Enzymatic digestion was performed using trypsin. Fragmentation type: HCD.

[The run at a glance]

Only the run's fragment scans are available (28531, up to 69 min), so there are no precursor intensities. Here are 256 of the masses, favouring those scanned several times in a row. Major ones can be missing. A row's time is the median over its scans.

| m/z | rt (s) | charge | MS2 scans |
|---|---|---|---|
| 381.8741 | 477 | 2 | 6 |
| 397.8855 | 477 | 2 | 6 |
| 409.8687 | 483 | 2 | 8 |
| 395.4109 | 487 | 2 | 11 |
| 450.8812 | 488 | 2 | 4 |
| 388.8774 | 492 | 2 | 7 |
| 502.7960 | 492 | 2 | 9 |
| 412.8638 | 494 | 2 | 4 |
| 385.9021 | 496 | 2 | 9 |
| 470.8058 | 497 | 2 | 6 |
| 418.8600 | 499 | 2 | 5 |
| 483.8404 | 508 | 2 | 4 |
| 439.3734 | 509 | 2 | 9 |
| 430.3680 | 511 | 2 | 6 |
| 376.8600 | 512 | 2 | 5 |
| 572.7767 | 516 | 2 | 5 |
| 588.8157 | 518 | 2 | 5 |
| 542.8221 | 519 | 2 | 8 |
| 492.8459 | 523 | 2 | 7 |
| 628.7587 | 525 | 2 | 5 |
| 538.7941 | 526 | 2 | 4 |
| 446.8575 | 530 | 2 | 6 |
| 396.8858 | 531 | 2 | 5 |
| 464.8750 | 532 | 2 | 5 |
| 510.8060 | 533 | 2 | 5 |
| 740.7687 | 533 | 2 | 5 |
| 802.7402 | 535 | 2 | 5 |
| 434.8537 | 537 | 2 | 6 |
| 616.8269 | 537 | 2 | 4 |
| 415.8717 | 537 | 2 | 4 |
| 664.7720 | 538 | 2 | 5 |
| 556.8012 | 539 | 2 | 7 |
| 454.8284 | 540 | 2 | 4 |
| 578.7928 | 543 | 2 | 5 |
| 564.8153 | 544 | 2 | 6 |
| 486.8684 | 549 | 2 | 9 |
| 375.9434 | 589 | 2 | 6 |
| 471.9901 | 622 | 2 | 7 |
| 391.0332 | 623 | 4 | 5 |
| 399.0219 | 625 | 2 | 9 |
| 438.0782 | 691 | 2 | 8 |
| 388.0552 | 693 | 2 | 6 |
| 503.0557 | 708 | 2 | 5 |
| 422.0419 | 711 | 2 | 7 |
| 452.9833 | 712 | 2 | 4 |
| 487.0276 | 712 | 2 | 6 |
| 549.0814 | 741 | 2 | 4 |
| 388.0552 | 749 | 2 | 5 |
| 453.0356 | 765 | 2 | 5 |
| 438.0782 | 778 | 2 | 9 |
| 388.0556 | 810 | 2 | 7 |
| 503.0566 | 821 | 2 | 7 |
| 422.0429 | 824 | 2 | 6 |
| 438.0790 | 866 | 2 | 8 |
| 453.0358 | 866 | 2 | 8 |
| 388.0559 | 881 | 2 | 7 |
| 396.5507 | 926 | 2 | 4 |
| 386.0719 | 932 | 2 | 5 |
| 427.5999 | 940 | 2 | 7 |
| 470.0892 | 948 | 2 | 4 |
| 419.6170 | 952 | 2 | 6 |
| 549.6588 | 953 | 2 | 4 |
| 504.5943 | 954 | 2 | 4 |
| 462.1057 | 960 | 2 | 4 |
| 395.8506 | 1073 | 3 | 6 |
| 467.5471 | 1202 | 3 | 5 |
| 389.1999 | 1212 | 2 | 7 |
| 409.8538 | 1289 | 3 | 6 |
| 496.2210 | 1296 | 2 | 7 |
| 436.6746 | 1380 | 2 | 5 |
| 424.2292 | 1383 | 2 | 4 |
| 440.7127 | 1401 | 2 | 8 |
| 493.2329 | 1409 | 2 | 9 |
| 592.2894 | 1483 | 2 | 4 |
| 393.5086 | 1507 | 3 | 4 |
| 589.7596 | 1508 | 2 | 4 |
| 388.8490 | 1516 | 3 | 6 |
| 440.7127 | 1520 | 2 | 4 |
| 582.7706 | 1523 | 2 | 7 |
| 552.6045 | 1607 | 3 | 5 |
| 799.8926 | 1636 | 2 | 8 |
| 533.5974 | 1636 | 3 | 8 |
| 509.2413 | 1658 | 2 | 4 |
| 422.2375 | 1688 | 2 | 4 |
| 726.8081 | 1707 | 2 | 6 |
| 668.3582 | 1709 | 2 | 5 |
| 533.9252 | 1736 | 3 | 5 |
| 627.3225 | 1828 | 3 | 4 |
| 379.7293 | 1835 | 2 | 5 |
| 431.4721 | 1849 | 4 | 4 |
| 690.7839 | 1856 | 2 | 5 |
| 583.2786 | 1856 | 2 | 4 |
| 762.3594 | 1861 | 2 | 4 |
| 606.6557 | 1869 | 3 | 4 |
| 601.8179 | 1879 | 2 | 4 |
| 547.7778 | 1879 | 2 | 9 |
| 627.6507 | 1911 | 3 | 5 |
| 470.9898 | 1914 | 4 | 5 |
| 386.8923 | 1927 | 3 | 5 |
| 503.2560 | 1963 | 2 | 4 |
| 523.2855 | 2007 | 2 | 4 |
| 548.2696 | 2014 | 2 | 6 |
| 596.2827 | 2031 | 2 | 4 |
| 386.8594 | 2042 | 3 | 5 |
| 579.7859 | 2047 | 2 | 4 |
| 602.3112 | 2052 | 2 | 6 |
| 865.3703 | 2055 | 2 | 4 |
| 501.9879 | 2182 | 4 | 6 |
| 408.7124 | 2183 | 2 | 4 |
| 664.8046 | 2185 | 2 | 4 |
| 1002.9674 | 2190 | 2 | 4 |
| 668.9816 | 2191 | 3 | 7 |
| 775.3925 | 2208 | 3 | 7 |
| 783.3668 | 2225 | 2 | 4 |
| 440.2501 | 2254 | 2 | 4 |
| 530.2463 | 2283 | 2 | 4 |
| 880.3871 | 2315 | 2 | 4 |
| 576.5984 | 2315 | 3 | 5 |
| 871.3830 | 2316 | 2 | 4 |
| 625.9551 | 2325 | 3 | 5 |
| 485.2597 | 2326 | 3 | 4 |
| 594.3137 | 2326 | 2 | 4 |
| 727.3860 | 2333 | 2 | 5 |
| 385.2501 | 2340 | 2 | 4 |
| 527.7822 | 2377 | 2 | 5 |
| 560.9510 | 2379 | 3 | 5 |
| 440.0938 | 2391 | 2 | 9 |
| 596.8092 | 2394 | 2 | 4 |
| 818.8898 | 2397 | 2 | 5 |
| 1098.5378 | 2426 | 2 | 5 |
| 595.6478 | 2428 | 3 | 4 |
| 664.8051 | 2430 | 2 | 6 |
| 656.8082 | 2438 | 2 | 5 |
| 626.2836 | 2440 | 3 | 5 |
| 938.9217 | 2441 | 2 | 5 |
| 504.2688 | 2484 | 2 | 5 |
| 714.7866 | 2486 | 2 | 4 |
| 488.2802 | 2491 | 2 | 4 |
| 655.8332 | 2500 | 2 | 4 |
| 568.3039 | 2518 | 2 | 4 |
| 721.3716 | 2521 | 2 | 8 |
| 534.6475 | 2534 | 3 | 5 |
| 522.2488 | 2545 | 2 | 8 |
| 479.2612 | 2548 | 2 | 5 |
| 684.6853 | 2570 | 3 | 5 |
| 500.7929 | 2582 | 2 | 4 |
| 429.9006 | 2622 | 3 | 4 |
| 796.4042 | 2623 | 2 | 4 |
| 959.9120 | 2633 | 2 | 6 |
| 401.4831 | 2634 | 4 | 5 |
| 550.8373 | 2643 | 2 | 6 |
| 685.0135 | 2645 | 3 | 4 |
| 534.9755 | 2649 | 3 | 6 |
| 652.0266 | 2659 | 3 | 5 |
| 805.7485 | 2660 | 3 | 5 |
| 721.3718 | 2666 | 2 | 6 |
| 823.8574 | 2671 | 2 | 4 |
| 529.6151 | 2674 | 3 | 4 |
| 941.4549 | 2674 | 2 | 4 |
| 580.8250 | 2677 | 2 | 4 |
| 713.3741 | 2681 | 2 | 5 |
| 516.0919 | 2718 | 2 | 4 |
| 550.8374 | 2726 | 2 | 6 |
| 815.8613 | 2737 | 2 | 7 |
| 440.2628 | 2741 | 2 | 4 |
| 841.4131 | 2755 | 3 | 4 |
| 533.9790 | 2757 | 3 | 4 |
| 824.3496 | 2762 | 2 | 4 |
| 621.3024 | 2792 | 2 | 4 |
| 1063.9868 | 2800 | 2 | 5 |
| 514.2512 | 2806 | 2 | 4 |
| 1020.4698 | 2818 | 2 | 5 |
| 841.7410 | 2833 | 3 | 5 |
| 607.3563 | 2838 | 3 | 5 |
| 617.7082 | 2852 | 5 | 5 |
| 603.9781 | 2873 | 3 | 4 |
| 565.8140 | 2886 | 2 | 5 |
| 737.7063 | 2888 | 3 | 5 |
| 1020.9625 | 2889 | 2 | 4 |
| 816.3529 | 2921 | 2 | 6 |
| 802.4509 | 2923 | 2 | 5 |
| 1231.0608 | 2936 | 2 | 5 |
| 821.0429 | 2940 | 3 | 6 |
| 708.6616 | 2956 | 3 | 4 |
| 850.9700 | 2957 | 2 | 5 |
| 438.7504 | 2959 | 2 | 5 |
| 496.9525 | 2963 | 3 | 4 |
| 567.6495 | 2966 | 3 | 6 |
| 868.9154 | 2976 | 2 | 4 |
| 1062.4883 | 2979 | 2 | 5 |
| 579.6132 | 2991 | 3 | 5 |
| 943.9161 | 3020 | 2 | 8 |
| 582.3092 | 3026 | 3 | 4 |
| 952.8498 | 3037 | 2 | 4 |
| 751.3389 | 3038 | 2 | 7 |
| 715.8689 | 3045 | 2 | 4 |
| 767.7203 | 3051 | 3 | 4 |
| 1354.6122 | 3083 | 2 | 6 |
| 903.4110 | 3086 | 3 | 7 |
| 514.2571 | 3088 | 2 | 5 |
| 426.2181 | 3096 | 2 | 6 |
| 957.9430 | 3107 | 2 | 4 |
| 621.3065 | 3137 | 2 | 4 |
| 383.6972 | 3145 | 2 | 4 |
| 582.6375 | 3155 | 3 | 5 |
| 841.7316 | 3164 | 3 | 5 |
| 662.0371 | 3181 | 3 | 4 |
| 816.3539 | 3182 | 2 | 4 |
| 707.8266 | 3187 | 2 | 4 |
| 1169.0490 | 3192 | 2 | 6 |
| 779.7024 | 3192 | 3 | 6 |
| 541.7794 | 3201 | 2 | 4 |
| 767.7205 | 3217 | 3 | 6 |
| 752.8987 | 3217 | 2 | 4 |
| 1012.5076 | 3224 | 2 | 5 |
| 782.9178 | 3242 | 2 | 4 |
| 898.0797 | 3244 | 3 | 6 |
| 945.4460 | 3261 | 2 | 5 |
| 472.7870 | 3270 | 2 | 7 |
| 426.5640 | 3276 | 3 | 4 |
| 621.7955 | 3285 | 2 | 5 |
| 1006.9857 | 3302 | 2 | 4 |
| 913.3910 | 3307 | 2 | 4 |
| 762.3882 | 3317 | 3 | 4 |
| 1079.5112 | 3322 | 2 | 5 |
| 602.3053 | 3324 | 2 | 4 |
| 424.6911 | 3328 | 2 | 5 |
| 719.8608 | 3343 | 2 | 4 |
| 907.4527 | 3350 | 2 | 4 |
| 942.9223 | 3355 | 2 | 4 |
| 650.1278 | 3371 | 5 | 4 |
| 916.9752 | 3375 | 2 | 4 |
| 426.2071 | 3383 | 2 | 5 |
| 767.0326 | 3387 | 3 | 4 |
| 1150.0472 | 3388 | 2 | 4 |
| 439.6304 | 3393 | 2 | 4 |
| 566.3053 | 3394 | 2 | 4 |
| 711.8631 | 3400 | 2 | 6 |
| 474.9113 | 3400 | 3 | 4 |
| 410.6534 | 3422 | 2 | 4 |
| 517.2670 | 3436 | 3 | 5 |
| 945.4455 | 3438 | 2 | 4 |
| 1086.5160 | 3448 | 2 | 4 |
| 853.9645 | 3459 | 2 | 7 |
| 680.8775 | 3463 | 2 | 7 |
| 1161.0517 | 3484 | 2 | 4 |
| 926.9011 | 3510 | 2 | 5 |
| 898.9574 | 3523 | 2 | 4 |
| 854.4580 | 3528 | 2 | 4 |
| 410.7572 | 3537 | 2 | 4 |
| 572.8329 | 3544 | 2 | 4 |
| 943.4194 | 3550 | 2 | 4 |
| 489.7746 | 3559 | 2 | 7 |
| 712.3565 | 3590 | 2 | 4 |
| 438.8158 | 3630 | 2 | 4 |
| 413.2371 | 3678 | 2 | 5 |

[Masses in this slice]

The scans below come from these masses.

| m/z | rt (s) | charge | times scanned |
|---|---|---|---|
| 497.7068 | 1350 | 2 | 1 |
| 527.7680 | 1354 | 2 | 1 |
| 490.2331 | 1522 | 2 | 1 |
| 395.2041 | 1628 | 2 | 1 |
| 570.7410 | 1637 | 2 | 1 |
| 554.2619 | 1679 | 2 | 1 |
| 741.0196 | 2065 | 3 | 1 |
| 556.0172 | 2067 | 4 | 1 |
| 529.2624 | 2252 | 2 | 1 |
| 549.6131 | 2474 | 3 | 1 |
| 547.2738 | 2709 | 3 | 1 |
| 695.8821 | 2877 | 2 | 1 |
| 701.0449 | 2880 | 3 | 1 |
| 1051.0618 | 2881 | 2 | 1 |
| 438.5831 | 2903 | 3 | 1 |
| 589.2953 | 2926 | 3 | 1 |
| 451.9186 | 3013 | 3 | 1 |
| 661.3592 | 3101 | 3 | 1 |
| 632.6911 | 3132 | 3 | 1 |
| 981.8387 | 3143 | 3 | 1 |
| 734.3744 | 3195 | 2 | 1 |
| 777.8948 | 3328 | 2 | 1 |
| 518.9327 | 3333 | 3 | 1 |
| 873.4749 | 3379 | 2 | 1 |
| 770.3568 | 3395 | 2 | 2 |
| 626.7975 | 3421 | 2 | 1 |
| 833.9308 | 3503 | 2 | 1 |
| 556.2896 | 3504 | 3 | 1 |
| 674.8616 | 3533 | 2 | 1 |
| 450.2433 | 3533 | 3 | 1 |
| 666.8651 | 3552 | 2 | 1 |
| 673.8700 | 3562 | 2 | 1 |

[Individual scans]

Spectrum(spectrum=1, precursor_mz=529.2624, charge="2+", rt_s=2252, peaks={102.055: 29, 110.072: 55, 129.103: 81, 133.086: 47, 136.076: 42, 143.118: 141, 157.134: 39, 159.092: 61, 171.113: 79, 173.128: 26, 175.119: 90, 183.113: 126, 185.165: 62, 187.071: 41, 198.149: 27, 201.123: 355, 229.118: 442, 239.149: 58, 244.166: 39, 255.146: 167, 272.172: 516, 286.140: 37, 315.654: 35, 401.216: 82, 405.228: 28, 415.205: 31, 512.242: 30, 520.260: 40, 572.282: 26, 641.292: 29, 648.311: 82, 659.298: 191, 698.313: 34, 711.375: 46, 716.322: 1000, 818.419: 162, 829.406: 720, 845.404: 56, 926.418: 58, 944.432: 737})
Candidate: IDLGEEEPR, 99%
Peaks accounted for: 102.06 [imm(E)], 143.12 [internal LG-28], 171.11 [internal LG], 175.12 [y1], 187.07 [internal GE], 201.12 [a2], 229.12 [b2], 255.15 [y2-17], 272.17 [y2], 286.14 [internal DLG], 401.22 [y3], 415.21 [y7(2+)], 512.24 [y4-18], 520.26 [p-18(2+)], 641.29 [y5-18], 659.30 [y5], 698.31 [y6-18], 716.32 [y6], 829.41 [y7], 926.42 [y8-18], 944.43 [y8]

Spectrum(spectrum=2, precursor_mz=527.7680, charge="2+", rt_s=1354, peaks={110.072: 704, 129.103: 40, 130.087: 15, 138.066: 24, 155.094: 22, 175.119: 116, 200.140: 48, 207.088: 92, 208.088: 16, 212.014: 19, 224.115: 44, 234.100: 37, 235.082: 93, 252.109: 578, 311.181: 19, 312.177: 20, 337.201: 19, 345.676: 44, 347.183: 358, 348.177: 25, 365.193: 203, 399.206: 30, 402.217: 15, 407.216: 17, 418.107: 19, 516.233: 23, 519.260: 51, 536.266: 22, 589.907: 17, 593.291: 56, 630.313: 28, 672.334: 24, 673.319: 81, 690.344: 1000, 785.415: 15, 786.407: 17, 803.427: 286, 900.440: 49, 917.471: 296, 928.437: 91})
Candidate: HNIPGHSHR, 99%
Peaks accounted for: 110.07 [imm(H)], 175.12 [y1], 224.12 [a2], 234.10 [b2-18], 235.08 [b2-17], 252.11 [b2], 312.18 [y2], 337.20 [a3], 345.68 [y6(2+)], 347.18 [b3-18], 365.19 [b3], 399.21 [y3], 402.22 [y7(2+)], 516.23 [internal PGHSH], 536.27 [y4], 593.29 [y5], 672.33 [y6-18], 673.32 [y6-17], 690.34 [y6], 785.42 [y7-18], 786.41 [y7-17], 803.43 [y7], 900.44 [y8-17], 917.47 [y8]

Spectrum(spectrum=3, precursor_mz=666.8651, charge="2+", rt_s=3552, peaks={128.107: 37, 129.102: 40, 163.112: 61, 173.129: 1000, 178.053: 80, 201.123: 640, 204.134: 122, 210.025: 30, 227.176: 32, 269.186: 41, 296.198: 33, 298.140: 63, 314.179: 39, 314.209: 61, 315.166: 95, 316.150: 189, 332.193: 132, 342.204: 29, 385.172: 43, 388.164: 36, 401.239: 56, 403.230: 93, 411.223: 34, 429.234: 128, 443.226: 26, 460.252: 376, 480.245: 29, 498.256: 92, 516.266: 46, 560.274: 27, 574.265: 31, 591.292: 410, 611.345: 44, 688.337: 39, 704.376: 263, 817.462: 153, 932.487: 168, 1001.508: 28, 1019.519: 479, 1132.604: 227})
Candidate: SIISDLLMGAQGK, 99%
Peaks accounted for: 129.10 [y1-18], 173.13 [a2], 201.12 [b2], 204.13 [y2], 227.18 [internal II], 296.20 [b3-18], 298.14 [internal ISD-18], 314.21 [b3], 315.17 [y3-17], 316.15 [internal ISD], 332.19 [y3], 342.20 [internal DLL], 388.16 [internal MGAQ], 401.24 [b4], 403.23 [y4], 429.23 [internal IISD], 443.23 [y5-17], 460.25 [y5], 498.26 [b5-18], 516.27 [b5], 574.27 [y6-17], 591.29 [y6], 611.35 [b6-18], 704.38 [y7], 817.46 [y8], 932.49 [y9], 1001.51 [y10-18], 1019.52 [y10], 1132.60 [y11]

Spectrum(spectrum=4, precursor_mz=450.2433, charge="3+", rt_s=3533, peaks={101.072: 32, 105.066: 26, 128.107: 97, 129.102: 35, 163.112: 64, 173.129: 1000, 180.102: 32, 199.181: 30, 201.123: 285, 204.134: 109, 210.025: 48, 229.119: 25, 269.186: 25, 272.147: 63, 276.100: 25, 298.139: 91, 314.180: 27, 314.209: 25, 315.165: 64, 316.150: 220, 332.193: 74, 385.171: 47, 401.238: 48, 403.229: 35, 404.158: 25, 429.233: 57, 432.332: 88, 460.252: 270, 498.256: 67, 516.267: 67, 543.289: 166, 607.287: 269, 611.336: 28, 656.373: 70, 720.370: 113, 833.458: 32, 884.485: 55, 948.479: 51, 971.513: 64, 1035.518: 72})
Against scan 3, this peptide measures about 15.99 Da heavier. The peaks in common include that scan's b2, b3, b4, b5, y2, y3, y4 and y5. Moved by the same mass: scan 3's y6 to 607.29, y7 to 720.37, y8 to 833.46, y9 to 948.48, y10 to 1035.52.
Candidate: SIISDLLM[+15.9949]GAQGK, 99%
Peaks accounted for: 101.07 [imm(Q)], 129.10 [y1-18], 173.13 [a2], 201.12 [b2], 204.13 [y2], 229.12 [internal DL], 276.10 [internal M[+15.9949]GA], 298.14 [internal ISD-18], 314.18 [y3-18], 314.21 [b3], 315.17 [y3-17], 316.15 [internal ISD], 332.19 [y3], 401.24 [b4], 403.23 [y4], 404.16 [internal M[+15.9949]GAQ], 429.23 [internal IISD], 460.25 [y5], 498.26 [b5-18], 516.27 [b5], 543.29 [y6-64], 607.29 [y6], 611.34 [b6-18], 656.37 [y7-64], 720.37 [y7], 833.46 [y8], 884.49 [y9-64], 948.48 [y9], 971.51 [y10-64], 1035.52 [y10]

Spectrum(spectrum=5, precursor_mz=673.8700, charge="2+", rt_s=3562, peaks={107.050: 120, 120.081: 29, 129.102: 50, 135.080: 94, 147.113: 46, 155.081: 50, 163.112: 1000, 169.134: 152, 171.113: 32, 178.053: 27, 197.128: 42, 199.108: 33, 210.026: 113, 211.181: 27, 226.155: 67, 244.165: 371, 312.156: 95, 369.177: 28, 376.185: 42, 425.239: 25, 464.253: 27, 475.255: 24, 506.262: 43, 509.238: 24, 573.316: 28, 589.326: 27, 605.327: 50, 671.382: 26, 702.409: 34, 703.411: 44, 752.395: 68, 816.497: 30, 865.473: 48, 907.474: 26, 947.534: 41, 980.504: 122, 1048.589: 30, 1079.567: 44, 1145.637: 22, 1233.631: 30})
Candidate: LGPVDLFVFDPK, 99%
Peaks accounted for: 120.08 [imm(F)], 129.10 [y1-18], 147.11 [y1], 171.11 [b2], 226.16 [y2-18], 244.17 [y2], 312.16 [internal PVD], 369.18 [internal GPVD], 376.19 [internal DLF], 425.24 [internal PVDL], 464.25 [b5-18], 475.26 [internal VDLF], 506.26 [y4], 509.24 [internal FVFD], 605.33 [y5], 752.40 [y6], 865.47 [y7], 980.50 [y8], 1079.57 [y9], 1233.63 [y11]

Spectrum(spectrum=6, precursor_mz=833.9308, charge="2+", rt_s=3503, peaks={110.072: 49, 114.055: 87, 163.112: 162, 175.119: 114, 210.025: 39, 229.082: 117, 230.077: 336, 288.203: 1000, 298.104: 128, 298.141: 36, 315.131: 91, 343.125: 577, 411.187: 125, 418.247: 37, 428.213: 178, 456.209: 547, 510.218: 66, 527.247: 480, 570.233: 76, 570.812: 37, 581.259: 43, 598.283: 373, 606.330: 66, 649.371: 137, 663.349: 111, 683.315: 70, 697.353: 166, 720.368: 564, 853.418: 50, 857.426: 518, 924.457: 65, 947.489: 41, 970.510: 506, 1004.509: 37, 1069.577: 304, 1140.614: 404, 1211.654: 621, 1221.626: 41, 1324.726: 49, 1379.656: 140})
Candidate: [+42.0106]-ADNIAAVLHGPYDIR, 99%
Peaks accounted for: 110.07 [imm(H)], 114.06 [b1], 175.12 [y1], 229.08 [b2], 230.08 [internal DN], 288.20 [y2], 315.13 [a3], 343.13 [b3], 428.21 [a4], 456.21 [b4], 510.22 [b5-17], 527.25 [b5], 570.81 [y10(2+)], 581.26 [b6-17], 598.28 [b6], 606.33 [y11(2+)], 663.35 [y5], 697.35 [b7], 720.37 [y6], 857.43 [y7], 947.49 [b9], 970.51 [y8], 1004.51 [b10], 1069.58 [y9], 1140.61 [y10], 1211.65 [y11], 1324.73 [y12], 1379.66 [b13]

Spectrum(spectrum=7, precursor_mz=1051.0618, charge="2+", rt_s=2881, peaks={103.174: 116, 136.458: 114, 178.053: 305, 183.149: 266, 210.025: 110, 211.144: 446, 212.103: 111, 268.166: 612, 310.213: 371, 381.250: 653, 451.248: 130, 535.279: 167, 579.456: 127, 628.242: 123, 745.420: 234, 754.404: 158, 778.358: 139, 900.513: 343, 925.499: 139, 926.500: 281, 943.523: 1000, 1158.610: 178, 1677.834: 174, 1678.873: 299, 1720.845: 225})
Candidate: LPVAPSTTEYVPTPISGSR[+0.9840]K, 40%
Peaks accounted for: 183.15 [a2], 211.14 [b2], 268.17 [internal PVA], 310.21 [b3], 381.25 [b4], 535.28 [y5], 745.42 [y7], 926.50 [y9-17], 943.52 [y9], 1158.61 [b11]

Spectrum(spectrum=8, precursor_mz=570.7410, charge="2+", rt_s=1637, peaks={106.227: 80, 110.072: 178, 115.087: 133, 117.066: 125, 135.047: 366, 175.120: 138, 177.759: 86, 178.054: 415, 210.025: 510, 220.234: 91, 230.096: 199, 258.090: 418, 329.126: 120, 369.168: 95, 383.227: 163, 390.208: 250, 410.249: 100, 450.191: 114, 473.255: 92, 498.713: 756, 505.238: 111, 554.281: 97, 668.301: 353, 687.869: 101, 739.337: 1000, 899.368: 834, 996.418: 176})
Candidate: GSPC[+57.0215]AYDQSR, 99%
Peaks accounted for: 117.07 [a2], 175.12 [y1], 230.10 [internal PC[+57.0215]-28], 258.09 [internal PC[+57.0215]], 329.13 [internal PC[+57.0215]A], 390.21 [y3], 450.19 [y7(2+)], 498.71 [y8(2+)], 505.24 [y4], 668.30 [y5], 739.34 [y6], 899.37 [y7], 996.42 [y8]

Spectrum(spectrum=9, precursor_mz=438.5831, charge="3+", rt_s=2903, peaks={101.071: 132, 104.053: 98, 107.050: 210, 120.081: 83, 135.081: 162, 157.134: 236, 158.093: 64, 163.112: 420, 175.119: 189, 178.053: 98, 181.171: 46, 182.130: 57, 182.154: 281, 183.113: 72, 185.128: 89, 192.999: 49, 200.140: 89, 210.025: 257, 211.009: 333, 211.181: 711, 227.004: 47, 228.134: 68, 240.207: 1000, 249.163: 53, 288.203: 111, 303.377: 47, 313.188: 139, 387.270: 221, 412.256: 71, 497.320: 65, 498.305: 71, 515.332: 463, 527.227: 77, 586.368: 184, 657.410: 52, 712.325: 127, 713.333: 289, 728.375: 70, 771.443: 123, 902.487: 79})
Candidate: ALQVMNAAQVLR, 99%
Peaks accounted for: 101.07 [imm(Q)], 104.05 [imm(M)], 157.13 [a2], 158.09 [y1-17], 175.12 [y1], 185.13 [b2], 288.20 [y2], 313.19 [b3], 387.27 [y3], 412.26 [b4], 497.32 [y4-18], 498.31 [y4-17], 515.33 [y4], 586.37 [y5], 657.41 [y6], 728.38 [b7], 771.44 [y7], 902.49 [y8]

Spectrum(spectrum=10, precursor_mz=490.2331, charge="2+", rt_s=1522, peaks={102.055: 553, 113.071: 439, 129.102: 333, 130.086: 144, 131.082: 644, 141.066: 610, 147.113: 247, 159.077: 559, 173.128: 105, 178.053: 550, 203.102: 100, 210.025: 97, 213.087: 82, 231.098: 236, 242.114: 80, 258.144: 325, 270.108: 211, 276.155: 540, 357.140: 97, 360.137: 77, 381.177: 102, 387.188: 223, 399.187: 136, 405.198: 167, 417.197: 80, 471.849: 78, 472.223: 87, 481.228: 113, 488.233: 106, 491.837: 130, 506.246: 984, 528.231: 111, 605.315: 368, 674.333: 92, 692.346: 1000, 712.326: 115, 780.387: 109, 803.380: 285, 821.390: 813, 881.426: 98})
Candidate: GTESVTEEK, 99%
Peaks accounted for: 102.06 [imm(E)], 129.10 [y1-18], 130.09 [y1-17], 131.08 [a2], 141.07 [b2-18], 147.11 [y1], 159.08 [b2], 203.10 [internal TE-28], 213.09 [internal TE-18], 231.10 [internal TE], 258.14 [y2-18], 270.11 [b3-18], 276.16 [y2], 357.14 [b4-18], 360.14 [internal TEE], 387.19 [y3-18], 405.20 [y3], 417.20 [internal TESV], 481.23 [p-18(2+)], 488.23 [y4-18], 506.25 [y4], 605.32 [y5], 674.33 [y6-18], 692.35 [y6], 803.38 [y7-18], 821.39 [y7]

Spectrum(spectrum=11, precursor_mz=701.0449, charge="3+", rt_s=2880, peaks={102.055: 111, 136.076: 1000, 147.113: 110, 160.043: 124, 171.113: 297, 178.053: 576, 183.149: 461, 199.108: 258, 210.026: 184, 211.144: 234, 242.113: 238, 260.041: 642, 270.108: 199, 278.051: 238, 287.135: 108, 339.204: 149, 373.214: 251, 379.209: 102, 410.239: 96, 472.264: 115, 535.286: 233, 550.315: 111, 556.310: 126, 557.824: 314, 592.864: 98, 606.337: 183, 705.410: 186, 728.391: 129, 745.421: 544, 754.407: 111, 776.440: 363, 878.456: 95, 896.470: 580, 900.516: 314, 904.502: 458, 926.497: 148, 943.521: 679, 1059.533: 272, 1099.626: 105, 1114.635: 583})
Candidate: LPVAPSTTEYVPTPISGSR[+0.9840]K, 40%
Peaks accounted for: 102.06 [imm(E)], 136.08 [imm(Y)], 147.11 [y1], 171.11 [internal VA], 183.15 [a2], 199.11 [internal PT], 211.14 [b2], 373.21 [y7(2+)], 472.26 [y9(2+)], 535.29 [y5], 728.39 [y7-17], 745.42 [y7], 878.46 [b9-18], 896.47 [b9], 926.50 [y9-17], 943.52 [y9], 1059.53 [b10]

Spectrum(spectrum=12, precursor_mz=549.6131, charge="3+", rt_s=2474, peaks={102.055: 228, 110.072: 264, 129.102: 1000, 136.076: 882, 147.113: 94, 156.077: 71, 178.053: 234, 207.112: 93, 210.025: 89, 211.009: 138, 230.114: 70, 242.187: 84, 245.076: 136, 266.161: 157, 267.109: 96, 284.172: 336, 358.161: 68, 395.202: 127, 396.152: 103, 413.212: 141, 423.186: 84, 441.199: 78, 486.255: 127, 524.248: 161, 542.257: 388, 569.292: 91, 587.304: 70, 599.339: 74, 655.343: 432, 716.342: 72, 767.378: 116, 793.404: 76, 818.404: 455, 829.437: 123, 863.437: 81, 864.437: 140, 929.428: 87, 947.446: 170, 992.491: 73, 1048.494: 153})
Candidate: IKEDLTEYLEEHK, 99%
Peaks accounted for: 102.06 [imm(E)], 110.07 [imm(H)], 129.10 [y1-18], 136.08 [imm(Y)], 147.11 [y1], 207.11 [y3(2+)], 242.19 [b2], 245.08 [internal ED], 266.16 [y2-18], 267.11 [internal EH], 284.17 [y2], 358.16 [internal EDL], 395.20 [y3-18], 396.15 [internal EEH], 413.21 [y3], 486.26 [b4], 524.25 [y4-18], 542.26 [y4], 599.34 [b5], 655.34 [y5], 767.38 [y12(2+)], 818.40 [y6], 829.44 [b7], 929.43 [y7-18], 947.45 [y7], 992.49 [b8], 1048.49 [y8]

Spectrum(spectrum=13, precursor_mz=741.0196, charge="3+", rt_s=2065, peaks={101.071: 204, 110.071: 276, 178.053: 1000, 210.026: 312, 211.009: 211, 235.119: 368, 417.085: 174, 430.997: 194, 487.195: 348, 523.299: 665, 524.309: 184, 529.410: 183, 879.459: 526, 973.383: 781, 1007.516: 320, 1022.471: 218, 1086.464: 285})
Candidate: AM[+15.9949]LHQC[+57.0215]TDIQQDLQPHAAK, 90%
Peaks accounted for: 101.07 [imm(Q)], 110.07 [imm(H)], 235.12 [b4(2+)], 487.20 [b8(2+)], 523.30 [y5], 879.46 [y8], 973.38 [b8], 1007.52 [y9], 1022.47 [b9-64], 1086.46 [b9]

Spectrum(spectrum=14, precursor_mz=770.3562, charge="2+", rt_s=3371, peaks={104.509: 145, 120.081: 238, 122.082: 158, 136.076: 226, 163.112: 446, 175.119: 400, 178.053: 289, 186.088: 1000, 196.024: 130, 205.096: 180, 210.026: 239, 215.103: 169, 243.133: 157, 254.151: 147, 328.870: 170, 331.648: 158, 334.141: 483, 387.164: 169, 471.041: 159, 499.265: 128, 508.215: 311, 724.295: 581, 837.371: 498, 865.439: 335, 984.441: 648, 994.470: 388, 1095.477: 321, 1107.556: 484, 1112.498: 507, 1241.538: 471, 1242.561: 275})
Candidate: ANIEQFLSESMDR, 99%
Peaks accounted for: 120.08 [imm(F)], 175.12 [y1], 186.09 [b2], 243.13 [internal IE], 508.22 [y4], 724.30 [y6], 837.37 [y7], 984.44 [y8], 1095.48 [y9-17], 1112.50 [y9], 1241.54 [y10]

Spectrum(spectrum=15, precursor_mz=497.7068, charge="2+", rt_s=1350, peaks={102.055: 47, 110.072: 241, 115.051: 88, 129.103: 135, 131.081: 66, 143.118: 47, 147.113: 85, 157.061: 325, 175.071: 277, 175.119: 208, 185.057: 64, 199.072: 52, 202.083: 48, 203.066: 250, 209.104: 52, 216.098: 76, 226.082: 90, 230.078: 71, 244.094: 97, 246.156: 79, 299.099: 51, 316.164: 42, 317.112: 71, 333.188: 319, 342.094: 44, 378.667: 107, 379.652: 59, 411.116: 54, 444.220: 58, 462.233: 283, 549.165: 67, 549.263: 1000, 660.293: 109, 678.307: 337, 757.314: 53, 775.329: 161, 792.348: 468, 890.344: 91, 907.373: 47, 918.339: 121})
Candidate: SDNESESAR, 99%
Peaks accounted for: 102.06 [imm(E)], 175.07 [a2], 175.12 [y1], 185.06 [b2-18], 202.08 [internal DN-28], 203.07 [b2], 216.10 [internal NE-28], 226.08 [internal NE-18], 230.08 [internal DN], 244.09 [internal NE], 246.16 [y2], 299.10 [b3-18], 316.16 [y3-17], 317.11 [b3], 333.19 [y3], 444.22 [y4-18], 462.23 [y4], 549.26 [y5], 660.29 [y6-18], 678.31 [y6], 775.33 [y7-17], 792.35 [y7], 890.34 [y8-17], 907.37 [y8]

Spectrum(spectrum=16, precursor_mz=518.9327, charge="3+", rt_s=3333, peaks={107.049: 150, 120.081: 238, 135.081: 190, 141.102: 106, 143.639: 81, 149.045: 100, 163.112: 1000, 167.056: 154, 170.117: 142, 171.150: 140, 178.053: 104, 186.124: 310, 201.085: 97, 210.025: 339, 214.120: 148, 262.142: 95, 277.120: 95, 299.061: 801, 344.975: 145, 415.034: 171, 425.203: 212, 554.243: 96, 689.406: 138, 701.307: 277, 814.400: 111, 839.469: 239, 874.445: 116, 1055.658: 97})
Candidate: NVAEIGRLFEYDK at M+1, 45%; or N[+0.9840]VAEIGRLFEYDK, 45%
A deamidated peptide is hard to tell from a heavier isotope of the unmodified one.
Peaks accounted for (top candidate): 120.08 [imm(F)], 186.12 [a2], 214.12 [b2], 262.14 [y2], 425.20 [y3], 554.24 [y4], 701.31 [y5], 814.40 [y6]

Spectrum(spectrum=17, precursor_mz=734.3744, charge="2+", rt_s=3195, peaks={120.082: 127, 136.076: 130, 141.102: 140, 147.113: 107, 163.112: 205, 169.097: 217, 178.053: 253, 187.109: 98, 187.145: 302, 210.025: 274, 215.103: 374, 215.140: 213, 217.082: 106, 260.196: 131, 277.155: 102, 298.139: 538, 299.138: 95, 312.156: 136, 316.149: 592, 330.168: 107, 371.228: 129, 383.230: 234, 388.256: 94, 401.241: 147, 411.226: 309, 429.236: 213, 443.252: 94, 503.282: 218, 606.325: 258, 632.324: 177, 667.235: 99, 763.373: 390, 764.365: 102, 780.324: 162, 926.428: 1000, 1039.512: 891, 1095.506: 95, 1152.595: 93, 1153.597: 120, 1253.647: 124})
Candidate: VDTIIYMEDQLK, 99%
Peaks accounted for: 136.08 [imm(Y)], 147.11 [y1], 187.11 [a2], 187.15 [internal TI-28], 215.10 [b2], 215.14 [internal TI], 217.08 [internal DT], 260.20 [y2], 277.16 [internal IY], 298.14 [b3-18], 312.16 [internal DTI-18], 316.15 [b3], 330.17 [internal DTI], 371.23 [y3-17], 388.26 [y3], 401.24 [a4], 411.23 [b4-18], 429.24 [b4], 443.25 [internal DTII], 503.28 [y4], 632.32 [y5], 763.37 [y6], 926.43 [y7], 1039.51 [y8], 1152.60 [y9], 1153.60 [y9 iso1], 1253.65 [y10]

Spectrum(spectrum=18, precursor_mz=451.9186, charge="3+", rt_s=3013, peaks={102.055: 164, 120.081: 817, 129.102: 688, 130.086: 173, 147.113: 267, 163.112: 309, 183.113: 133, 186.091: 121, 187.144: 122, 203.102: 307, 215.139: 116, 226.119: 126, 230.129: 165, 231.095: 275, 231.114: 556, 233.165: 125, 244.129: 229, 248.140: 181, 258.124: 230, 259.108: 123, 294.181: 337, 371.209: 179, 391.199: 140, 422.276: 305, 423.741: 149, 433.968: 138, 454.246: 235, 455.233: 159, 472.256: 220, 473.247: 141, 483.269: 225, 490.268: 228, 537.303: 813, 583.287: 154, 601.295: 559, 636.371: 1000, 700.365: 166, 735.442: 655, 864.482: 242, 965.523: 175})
Candidate: QFLTEVVDKFK, 99%
Peaks accounted for: 102.06 [imm(E)], 120.08 [imm(F)], 129.10 [y1-18], 130.09 [y1-17], 147.11 [y1], 187.14 [internal LT-28], 203.10 [internal TE-28], 215.14 [internal LT], 231.10 [internal TE], 244.13 [internal DK], 248.14 [a2], 258.12 [b2-18], 259.11 [b2-17], 294.18 [y2], 371.21 [b3-18], 391.20 [internal DKF], 422.28 [y3], 423.74 [y7-18(2+)], 472.26 [b4-18], 483.27 [y8(2+)], 490.27 [b4], 537.30 [y4], 601.30 [b5-18], 636.37 [y5], 700.37 [b6-18], 735.44 [y6], 864.48 [y7], 965.52 [y8]

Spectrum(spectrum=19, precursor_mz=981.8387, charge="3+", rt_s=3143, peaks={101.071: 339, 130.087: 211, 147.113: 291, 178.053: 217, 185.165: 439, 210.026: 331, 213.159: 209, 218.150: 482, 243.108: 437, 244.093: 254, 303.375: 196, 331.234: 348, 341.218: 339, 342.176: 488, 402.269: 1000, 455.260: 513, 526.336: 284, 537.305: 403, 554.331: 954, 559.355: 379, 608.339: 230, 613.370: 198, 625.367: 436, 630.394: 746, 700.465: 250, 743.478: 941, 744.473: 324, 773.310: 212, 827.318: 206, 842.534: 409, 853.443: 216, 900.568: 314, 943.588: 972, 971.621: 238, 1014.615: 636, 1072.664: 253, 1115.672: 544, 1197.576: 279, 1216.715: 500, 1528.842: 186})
Candidate: LVQNVANNTNEEAGDGTTTATVLAR[+0.9840]AIAK, 90%
Peaks accounted for: 101.07 [imm(Q)], 130.09 [y1-17], 147.11 [y1], 185.17 [a2], 213.16 [b2], 218.15 [y2], 243.11 [internal QN], 244.09 [internal NE], 331.23 [y3], 341.22 [b3], 342.18 [internal VQN], 402.27 [y4], 455.26 [b4], 526.34 [a5], 537.31 [b5-17], 554.33 [b5], 559.36 [y5], 608.34 [b6-17], 613.37 [y6-17], 625.37 [b6], 630.39 [y6], 743.48 [y7], 842.53 [y8], 853.44 [b8], 943.59 [y9], 1014.62 [y10], 1115.67 [y11], 1197.58 [b11], 1216.72 [y12], 1528.84 [y16-18]

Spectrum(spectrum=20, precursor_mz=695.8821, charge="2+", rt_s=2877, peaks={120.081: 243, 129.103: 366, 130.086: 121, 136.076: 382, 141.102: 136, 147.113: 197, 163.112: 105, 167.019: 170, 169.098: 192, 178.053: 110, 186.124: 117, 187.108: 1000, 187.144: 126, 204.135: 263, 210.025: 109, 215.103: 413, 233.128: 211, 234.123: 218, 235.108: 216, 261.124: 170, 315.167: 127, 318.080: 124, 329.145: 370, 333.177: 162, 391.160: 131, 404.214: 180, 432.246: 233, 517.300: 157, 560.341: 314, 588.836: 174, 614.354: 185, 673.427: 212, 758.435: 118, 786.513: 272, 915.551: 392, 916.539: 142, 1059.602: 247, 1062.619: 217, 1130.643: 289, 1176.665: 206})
Candidate: DVNFELIKVEGK, 99%
Peaks accounted for: 120.08 [imm(F)], 129.10 [y1-18], 130.09 [y1-17], 147.11 [y1], 186.12 [y2-18], 187.11 [a2], 204.14 [y2], 215.10 [b2], 315.17 [y3-18], 329.15 [b3], 333.18 [y3], 391.16 [internal NFE], 432.25 [y4], 560.34 [y5], 588.84 [y10(2+)], 673.43 [y6], 786.51 [y7], 915.55 [y8], 1062.62 [y9], 1176.67 [y10]

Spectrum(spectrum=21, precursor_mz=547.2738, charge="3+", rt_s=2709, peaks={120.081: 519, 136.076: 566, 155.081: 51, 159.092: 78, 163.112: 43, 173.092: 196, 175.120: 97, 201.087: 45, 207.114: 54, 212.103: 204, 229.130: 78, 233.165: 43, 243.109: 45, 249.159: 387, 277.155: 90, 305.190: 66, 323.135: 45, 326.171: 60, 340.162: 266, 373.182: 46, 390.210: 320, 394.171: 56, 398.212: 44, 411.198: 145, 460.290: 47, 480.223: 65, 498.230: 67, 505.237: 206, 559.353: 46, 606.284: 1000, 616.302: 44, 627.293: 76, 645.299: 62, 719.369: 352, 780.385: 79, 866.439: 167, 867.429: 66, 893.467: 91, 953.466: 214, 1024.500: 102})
Candidate: LYPNQASFITDNTR, 99%
Peaks accounted for: 120.08 [imm(F)], 136.08 [imm(Y)], 175.12 [y1], 212.10 [internal PN], 243.11 [internal NQ], 249.16 [a2], 277.16 [b2], 340.16 [internal PNQ], 373.18 [y3-17], 390.21 [y3], 411.20 [internal PNQA], 498.23 [internal PNQAS], 505.24 [y4], 606.28 [y5], 616.30 [b5], 645.30 [internal PNQASF], 719.37 [y6], 866.44 [y7], 953.47 [y8], 1024.50 [y9]

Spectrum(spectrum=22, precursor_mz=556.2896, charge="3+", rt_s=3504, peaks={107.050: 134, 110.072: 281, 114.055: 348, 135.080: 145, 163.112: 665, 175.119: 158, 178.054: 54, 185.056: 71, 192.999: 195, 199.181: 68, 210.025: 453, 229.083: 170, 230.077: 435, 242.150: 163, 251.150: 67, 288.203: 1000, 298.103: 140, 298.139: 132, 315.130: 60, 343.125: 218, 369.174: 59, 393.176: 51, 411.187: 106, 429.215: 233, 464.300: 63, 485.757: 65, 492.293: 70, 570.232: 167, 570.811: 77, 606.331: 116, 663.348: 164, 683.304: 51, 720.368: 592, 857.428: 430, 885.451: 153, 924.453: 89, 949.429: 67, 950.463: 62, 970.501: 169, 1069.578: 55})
The same neutral mass as scan 6, at another charge and at about the same time. Shared peaks include scan 6's y2, y5, y6, y7, y8, y9, y10(2+) and y11(2+).
Candidate: [+42.0106]-ADNIAAVLHGPYDIR, 99%
Peaks accounted for: 110.07 [imm(H)], 114.06 [b1], 175.12 [y1], 229.08 [b2], 230.08 [internal DN], 242.15 [internal AAV], 251.15 [internal LH], 288.20 [y2], 315.13 [a3], 343.13 [b3], 429.22 [y7(2+)], 485.76 [y8(2+)], 570.81 [y10(2+)], 606.33 [y11(2+)], 663.35 [y5], 720.37 [y6], 857.43 [y7], 970.50 [y8], 1069.58 [y9]

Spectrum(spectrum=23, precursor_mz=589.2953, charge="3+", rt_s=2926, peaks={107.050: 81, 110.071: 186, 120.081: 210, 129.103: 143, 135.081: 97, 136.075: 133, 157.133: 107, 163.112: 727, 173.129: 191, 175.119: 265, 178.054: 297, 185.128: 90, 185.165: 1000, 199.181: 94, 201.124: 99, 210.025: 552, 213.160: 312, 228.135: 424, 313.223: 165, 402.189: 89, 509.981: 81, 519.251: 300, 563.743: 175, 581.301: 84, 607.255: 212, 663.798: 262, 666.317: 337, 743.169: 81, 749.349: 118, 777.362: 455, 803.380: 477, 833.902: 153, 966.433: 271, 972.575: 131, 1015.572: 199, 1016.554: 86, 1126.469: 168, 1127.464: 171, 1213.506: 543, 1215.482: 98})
Candidate: VLGGLLSC[+57.0215]YHFTQDR, 99%
Peaks accounted for: 110.07 [imm(H)], 120.08 [imm(F)], 136.08 [imm(Y)], 173.13 [internal LS-28], 175.12 [y1], 185.17 [a2], 201.12 [internal LS], 213.16 [b2], 228.14 [internal LGG], 402.19 [y6(2+)], 519.25 [y4], 563.74 [y8(2+)], 607.26 [y9(2+)], 663.80 [y10(2+)], 666.32 [y5], 777.36 [y13(2+)], 803.38 [y6], 833.90 [y14(2+)], 966.43 [y7], 1126.47 [y8], 1127.46 [y8 iso1], 1213.51 [y9]

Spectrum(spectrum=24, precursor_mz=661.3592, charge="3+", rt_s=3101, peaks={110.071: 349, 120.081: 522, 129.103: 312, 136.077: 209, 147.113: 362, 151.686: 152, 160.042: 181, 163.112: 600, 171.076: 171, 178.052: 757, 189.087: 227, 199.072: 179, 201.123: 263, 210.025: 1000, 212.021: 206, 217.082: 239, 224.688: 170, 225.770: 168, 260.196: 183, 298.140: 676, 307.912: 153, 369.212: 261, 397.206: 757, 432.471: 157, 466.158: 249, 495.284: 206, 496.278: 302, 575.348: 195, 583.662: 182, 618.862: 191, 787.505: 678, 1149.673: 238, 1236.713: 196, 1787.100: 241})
Candidate: ESDTSILSPQHPAIVFLK, 90%
Peaks accounted for: 110.07 [imm(H)], 120.08 [imm(F)], 129.10 [y1-18], 147.11 [y1], 189.09 [a2], 199.07 [b2-18], 217.08 [b2], 260.20 [y2], 575.35 [y10(2+)], 618.86 [y11(2+)], 787.51 [y7], 1149.67 [y10], 1236.71 [y11]

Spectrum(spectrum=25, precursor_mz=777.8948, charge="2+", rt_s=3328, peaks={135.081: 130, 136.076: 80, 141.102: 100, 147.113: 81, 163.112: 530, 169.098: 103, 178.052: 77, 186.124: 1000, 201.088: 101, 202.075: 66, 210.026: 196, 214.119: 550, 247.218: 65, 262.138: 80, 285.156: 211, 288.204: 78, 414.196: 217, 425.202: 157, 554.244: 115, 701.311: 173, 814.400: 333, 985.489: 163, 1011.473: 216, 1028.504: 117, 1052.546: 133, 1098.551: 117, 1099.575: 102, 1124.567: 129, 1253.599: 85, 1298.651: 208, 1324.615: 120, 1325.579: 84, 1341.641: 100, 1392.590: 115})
Candidate: NVAEIGRLFEYDK at M+1, 90%
Peaks accounted for: 136.08 [imm(Y)], 147.11 [y1], 186.12 [a2], 201.09 [internal AE], 214.12 [b2], 262.14 [y2], 285.16 [b3], 414.20 [b4], 425.20 [y3], 554.24 [y4], 701.31 [y5], 814.40 [y6]

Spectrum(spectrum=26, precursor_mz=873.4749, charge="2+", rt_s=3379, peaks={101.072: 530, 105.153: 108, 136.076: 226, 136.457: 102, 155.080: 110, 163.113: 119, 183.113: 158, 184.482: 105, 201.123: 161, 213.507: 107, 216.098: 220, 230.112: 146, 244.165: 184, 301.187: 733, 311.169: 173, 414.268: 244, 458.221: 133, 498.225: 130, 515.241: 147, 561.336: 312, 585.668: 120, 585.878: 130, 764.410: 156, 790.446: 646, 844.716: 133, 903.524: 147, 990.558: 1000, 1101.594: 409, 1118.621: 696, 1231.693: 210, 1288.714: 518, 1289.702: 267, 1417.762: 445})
Candidate: LSQEGLQSITQFIGPK, 99%
Peaks accounted for: 101.07 [imm(Q)], 155.08 [internal GP], 183.11 [b2-18], 201.12 [b2], 216.10 [internal SQ], 230.11 [internal TQ], 244.17 [y2], 301.19 [y3], 311.17 [b3-18], 414.27 [y4], 458.22 [b4], 498.23 [b5-17], 515.24 [b5], 561.34 [y5], 764.41 [y14-18(2+)], 790.45 [y7], 903.52 [y8], 990.56 [y9], 1101.59 [y10-17], 1118.62 [y10], 1231.69 [y11], 1288.71 [y12], 1417.76 [y13]

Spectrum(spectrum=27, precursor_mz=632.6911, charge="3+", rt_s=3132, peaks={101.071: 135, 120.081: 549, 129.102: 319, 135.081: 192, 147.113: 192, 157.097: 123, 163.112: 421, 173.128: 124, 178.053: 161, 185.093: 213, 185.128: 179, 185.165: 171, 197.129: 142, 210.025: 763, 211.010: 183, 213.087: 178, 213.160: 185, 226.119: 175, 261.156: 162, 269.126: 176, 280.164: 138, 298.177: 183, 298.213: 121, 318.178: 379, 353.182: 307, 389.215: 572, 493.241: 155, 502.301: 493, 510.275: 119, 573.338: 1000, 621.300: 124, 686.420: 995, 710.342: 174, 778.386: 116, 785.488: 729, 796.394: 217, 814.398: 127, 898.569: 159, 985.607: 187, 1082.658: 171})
Candidate: ELQR[+0.9840]QASPSIVIALAGNK, 99%
Peaks accounted for: 101.07 [imm(Q)], 129.10 [y1-18], 147.11 [y1], 157.10 [internal SP-28], 185.09 [internal SP], 185.13 [internal IA], 185.17 [internal IV-28], 213.16 [internal IV], 261.16 [y2], 280.16 [internal PSI-18], 298.18 [internal PSI], 298.21 [internal IAL], 318.18 [y3], 353.18 [b3-18], 389.22 [y4], 502.30 [y5], 573.34 [y6], 686.42 [y7], 710.34 [b6-17], 785.49 [y8], 796.39 [b7-18], 898.57 [y9], 985.61 [y10], 1082.66 [y11]

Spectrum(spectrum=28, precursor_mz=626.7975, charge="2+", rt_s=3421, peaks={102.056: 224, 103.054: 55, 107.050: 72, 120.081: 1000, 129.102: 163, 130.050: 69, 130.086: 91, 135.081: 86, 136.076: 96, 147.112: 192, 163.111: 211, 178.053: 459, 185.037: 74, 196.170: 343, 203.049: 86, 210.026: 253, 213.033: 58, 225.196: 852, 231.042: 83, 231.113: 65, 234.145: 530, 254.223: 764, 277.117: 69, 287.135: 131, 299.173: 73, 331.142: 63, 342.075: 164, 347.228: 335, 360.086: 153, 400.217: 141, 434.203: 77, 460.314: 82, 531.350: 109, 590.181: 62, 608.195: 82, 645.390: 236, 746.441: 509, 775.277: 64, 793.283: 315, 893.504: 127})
Candidate: C[+39.9949]SEFTNAIISK, 75%
Peaks accounted for: 102.06 [imm(E)], 120.08 [imm(F)], 129.10 [y1-18], 130.09 [y1-17], 147.11 [y1], 203.05 [a2], 213.03 [b2-18], 231.04 [b2], 234.15 [y2], 277.12 [internal EF], 287.14 [internal TNA], 299.17 [internal NAI], 342.08 [b3-18], 347.23 [y3], 360.09 [b3], 400.22 [internal TNAI], 434.20 [internal FTNA], 460.31 [y4], 531.35 [y5], 590.18 [b5-18], 608.20 [b5], 645.39 [y6], 746.44 [y7], 775.28 [b7-18], 793.28 [b7], 893.50 [y8]

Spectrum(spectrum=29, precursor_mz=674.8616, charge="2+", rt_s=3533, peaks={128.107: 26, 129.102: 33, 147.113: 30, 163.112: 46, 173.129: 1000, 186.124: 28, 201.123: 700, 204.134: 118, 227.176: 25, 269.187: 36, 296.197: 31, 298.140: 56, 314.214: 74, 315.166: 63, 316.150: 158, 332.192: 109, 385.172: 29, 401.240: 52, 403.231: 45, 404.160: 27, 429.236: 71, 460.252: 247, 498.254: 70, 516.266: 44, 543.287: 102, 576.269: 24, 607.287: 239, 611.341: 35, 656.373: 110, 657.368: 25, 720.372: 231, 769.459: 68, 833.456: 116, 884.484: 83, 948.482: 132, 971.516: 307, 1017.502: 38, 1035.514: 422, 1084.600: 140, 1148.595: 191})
The same neutral mass as scan 4, in a different charge state and at about the same time. Shared peaks include that scan's y3, y4, y5, y6, y7, y8, y9 and y10.
Candidate: SIISDLLM[+15.9949]GAQGK, 99%
Peaks accounted for: 129.10 [y1-18], 147.11 [y1], 173.13 [a2], 186.12 [y2-18], 201.12 [b2], 204.13 [y2], 227.18 [internal II], 296.20 [b3-18], 298.14 [internal ISD-18], 315.17 [y3-17], 316.15 [internal ISD], 332.19 [y3], 401.24 [b4], 403.23 [y4], 404.16 [internal M[+15.9949]GAQ], 429.24 [internal IISD], 460.25 [y5], 498.25 [b5-18], 516.27 [b5], 543.29 [y6-64], 607.29 [y6], 611.34 [b6-18], 656.37 [y7-64], 720.37 [y7], 769.46 [y8-64], 833.46 [y8], 884.48 [y9-64], 948.48 [y9], 971.52 [y10-64], 1017.50 [y10-18], 1035.51 [y10], 1084.60 [y11-64], 1148.60 [y11]

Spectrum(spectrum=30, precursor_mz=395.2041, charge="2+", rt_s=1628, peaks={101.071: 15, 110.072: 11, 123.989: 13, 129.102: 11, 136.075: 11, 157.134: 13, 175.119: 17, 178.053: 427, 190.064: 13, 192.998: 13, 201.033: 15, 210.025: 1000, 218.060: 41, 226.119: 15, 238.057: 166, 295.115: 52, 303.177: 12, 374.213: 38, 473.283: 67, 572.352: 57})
Candidate: GC[+57.0215]VVAGAR, 90%
Peaks accounted for: 175.12 [y1], 190.06 [a2], 218.06 [b2], 303.18 [y3], 374.21 [y4], 473.28 [y5], 572.35 [y6]

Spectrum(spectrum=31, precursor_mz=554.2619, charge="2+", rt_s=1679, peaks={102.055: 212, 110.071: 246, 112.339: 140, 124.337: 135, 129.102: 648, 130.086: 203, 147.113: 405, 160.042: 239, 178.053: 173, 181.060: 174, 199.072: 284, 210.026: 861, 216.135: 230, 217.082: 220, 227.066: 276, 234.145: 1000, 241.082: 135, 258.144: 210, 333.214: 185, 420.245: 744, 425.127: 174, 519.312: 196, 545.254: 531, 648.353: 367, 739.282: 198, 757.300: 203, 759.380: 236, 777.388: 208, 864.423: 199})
Candidate: QDSEEVSVSK, 99%
Peaks accounted for: 102.06 [imm(E)], 129.10 [y1-18], 130.09 [y1-17], 147.11 [y1], 199.07 [internal SE-18], 216.14 [y2-18], 217.08 [internal SE], 227.07 [b2-17], 234.15 [y2], 333.21 [y3], 420.25 [y4], 519.31 [y5], 545.25 [p-18(2+)], 648.35 [y6], 757.30 [b7-18], 759.38 [y7-18], 777.39 [y7], 864.42 [y8]

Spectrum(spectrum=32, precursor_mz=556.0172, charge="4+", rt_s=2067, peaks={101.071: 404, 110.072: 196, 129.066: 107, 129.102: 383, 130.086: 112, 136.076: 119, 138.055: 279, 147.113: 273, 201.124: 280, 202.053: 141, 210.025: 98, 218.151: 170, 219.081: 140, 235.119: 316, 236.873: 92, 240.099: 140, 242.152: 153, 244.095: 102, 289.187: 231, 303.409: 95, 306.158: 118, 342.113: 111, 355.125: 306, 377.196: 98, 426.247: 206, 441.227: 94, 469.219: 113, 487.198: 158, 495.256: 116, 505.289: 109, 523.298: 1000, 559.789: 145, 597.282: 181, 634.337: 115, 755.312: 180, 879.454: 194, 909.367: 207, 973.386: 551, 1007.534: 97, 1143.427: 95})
Same neutral mass as scan 13, at another charge and at about the same time. Recurring here: scan 13's b4(2+), b8, b8(2+), y5 and y9.
Candidate: AM[+15.9949]LHQC[+57.0215]TDIQQDLQPHAAK, 99%
Peaks accounted for: 101.07 [imm(Q)], 110.07 [imm(H)], 129.10 [y1-18], 130.09 [y1-17], 147.11 [y1], 201.12 [y2-17], 218.15 [y2], 219.08 [b2], 235.12 [b4(2+)], 242.15 [internal IQ], 244.10 [internal QD], 289.19 [y3], 306.16 [internal PHA], 377.20 [internal PHAA], 426.25 [y4], 441.23 [a4], 469.22 [b4], 487.20 [b8(2+)], 495.26 [y9-18(2+)], 523.30 [y5], 559.79 [y10-17(2+)], 597.28 [b5], 634.34 [y6-17], 973.39 [b8], 1007.53 [y9]

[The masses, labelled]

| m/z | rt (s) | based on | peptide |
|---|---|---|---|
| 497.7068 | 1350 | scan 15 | SDNESESAR |
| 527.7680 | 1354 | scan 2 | HNIPGHSHR |
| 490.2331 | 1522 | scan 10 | GTESVTEEK |
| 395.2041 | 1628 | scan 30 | GC[+57.0215]VVAGAR |
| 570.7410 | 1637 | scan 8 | GSPC[+57.0215]AYDQSR |
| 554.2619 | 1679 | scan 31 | QDSEEVSVSK |
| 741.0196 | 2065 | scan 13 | AM[+15.9949]LHQC[+57.0215]TDIQQDLQPHAAK |
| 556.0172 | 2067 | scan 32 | AM[+15.9949]LHQC[+57.0215]TDIQQDLQPHAAK |
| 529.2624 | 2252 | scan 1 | IDLGEEEPR |
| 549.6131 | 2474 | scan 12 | IKEDLTEYLEEHK |
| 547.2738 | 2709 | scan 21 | LYPNQASFITDNTR |
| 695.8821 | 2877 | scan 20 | DVNFELIKVEGK |
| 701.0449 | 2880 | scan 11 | LPVAPSTTEYVPTPISGSR[+0.9840]K (only a guess) |
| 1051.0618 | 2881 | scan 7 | LPVAPSTTEYVPTPISGSR[+0.9840]K (only a guess) |
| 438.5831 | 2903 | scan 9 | ALQVMNAAQVLR |
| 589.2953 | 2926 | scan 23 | VLGGLLSC[+57.0215]YHFTQDR |
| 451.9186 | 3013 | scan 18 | QFLTEVVDKFK |
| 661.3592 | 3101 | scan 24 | ESDTSILSPQHPAIVFLK |
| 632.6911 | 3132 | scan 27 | ELQR[+0.9840]QASPSIVIALAGNK |
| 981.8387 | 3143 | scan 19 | LVQNVANNTNEEAGDGTTTATVLAR[+0.9840]AIAK |
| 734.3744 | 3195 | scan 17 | VDTIIYMEDQLK |
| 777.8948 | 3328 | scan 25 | NVAEIGRLFEYDK at M+1 |
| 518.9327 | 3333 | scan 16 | NVAEIGRLFEYDK at M+1 (uncertain) |
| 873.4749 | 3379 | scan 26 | LSQEGLQSITQFIGPK |
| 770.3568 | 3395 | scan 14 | ANIEQFLSESMDR |
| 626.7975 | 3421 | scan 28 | C[+39.9949]SEFTNAIISK (uncertain) |
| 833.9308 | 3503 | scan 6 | [+42.0106]-ADNIAAVLHGPYDIR |
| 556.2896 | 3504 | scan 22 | [+42.0106]-ADNIAAVLHGPYDIR |
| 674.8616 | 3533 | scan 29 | SIISDLLM[+15.9949]GAQGK |
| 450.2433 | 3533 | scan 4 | SIISDLLM[+15.9949]GAQGK |
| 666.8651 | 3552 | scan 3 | SIISDLLMGAQGK |
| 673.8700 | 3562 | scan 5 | LGPVDLFVFDPK |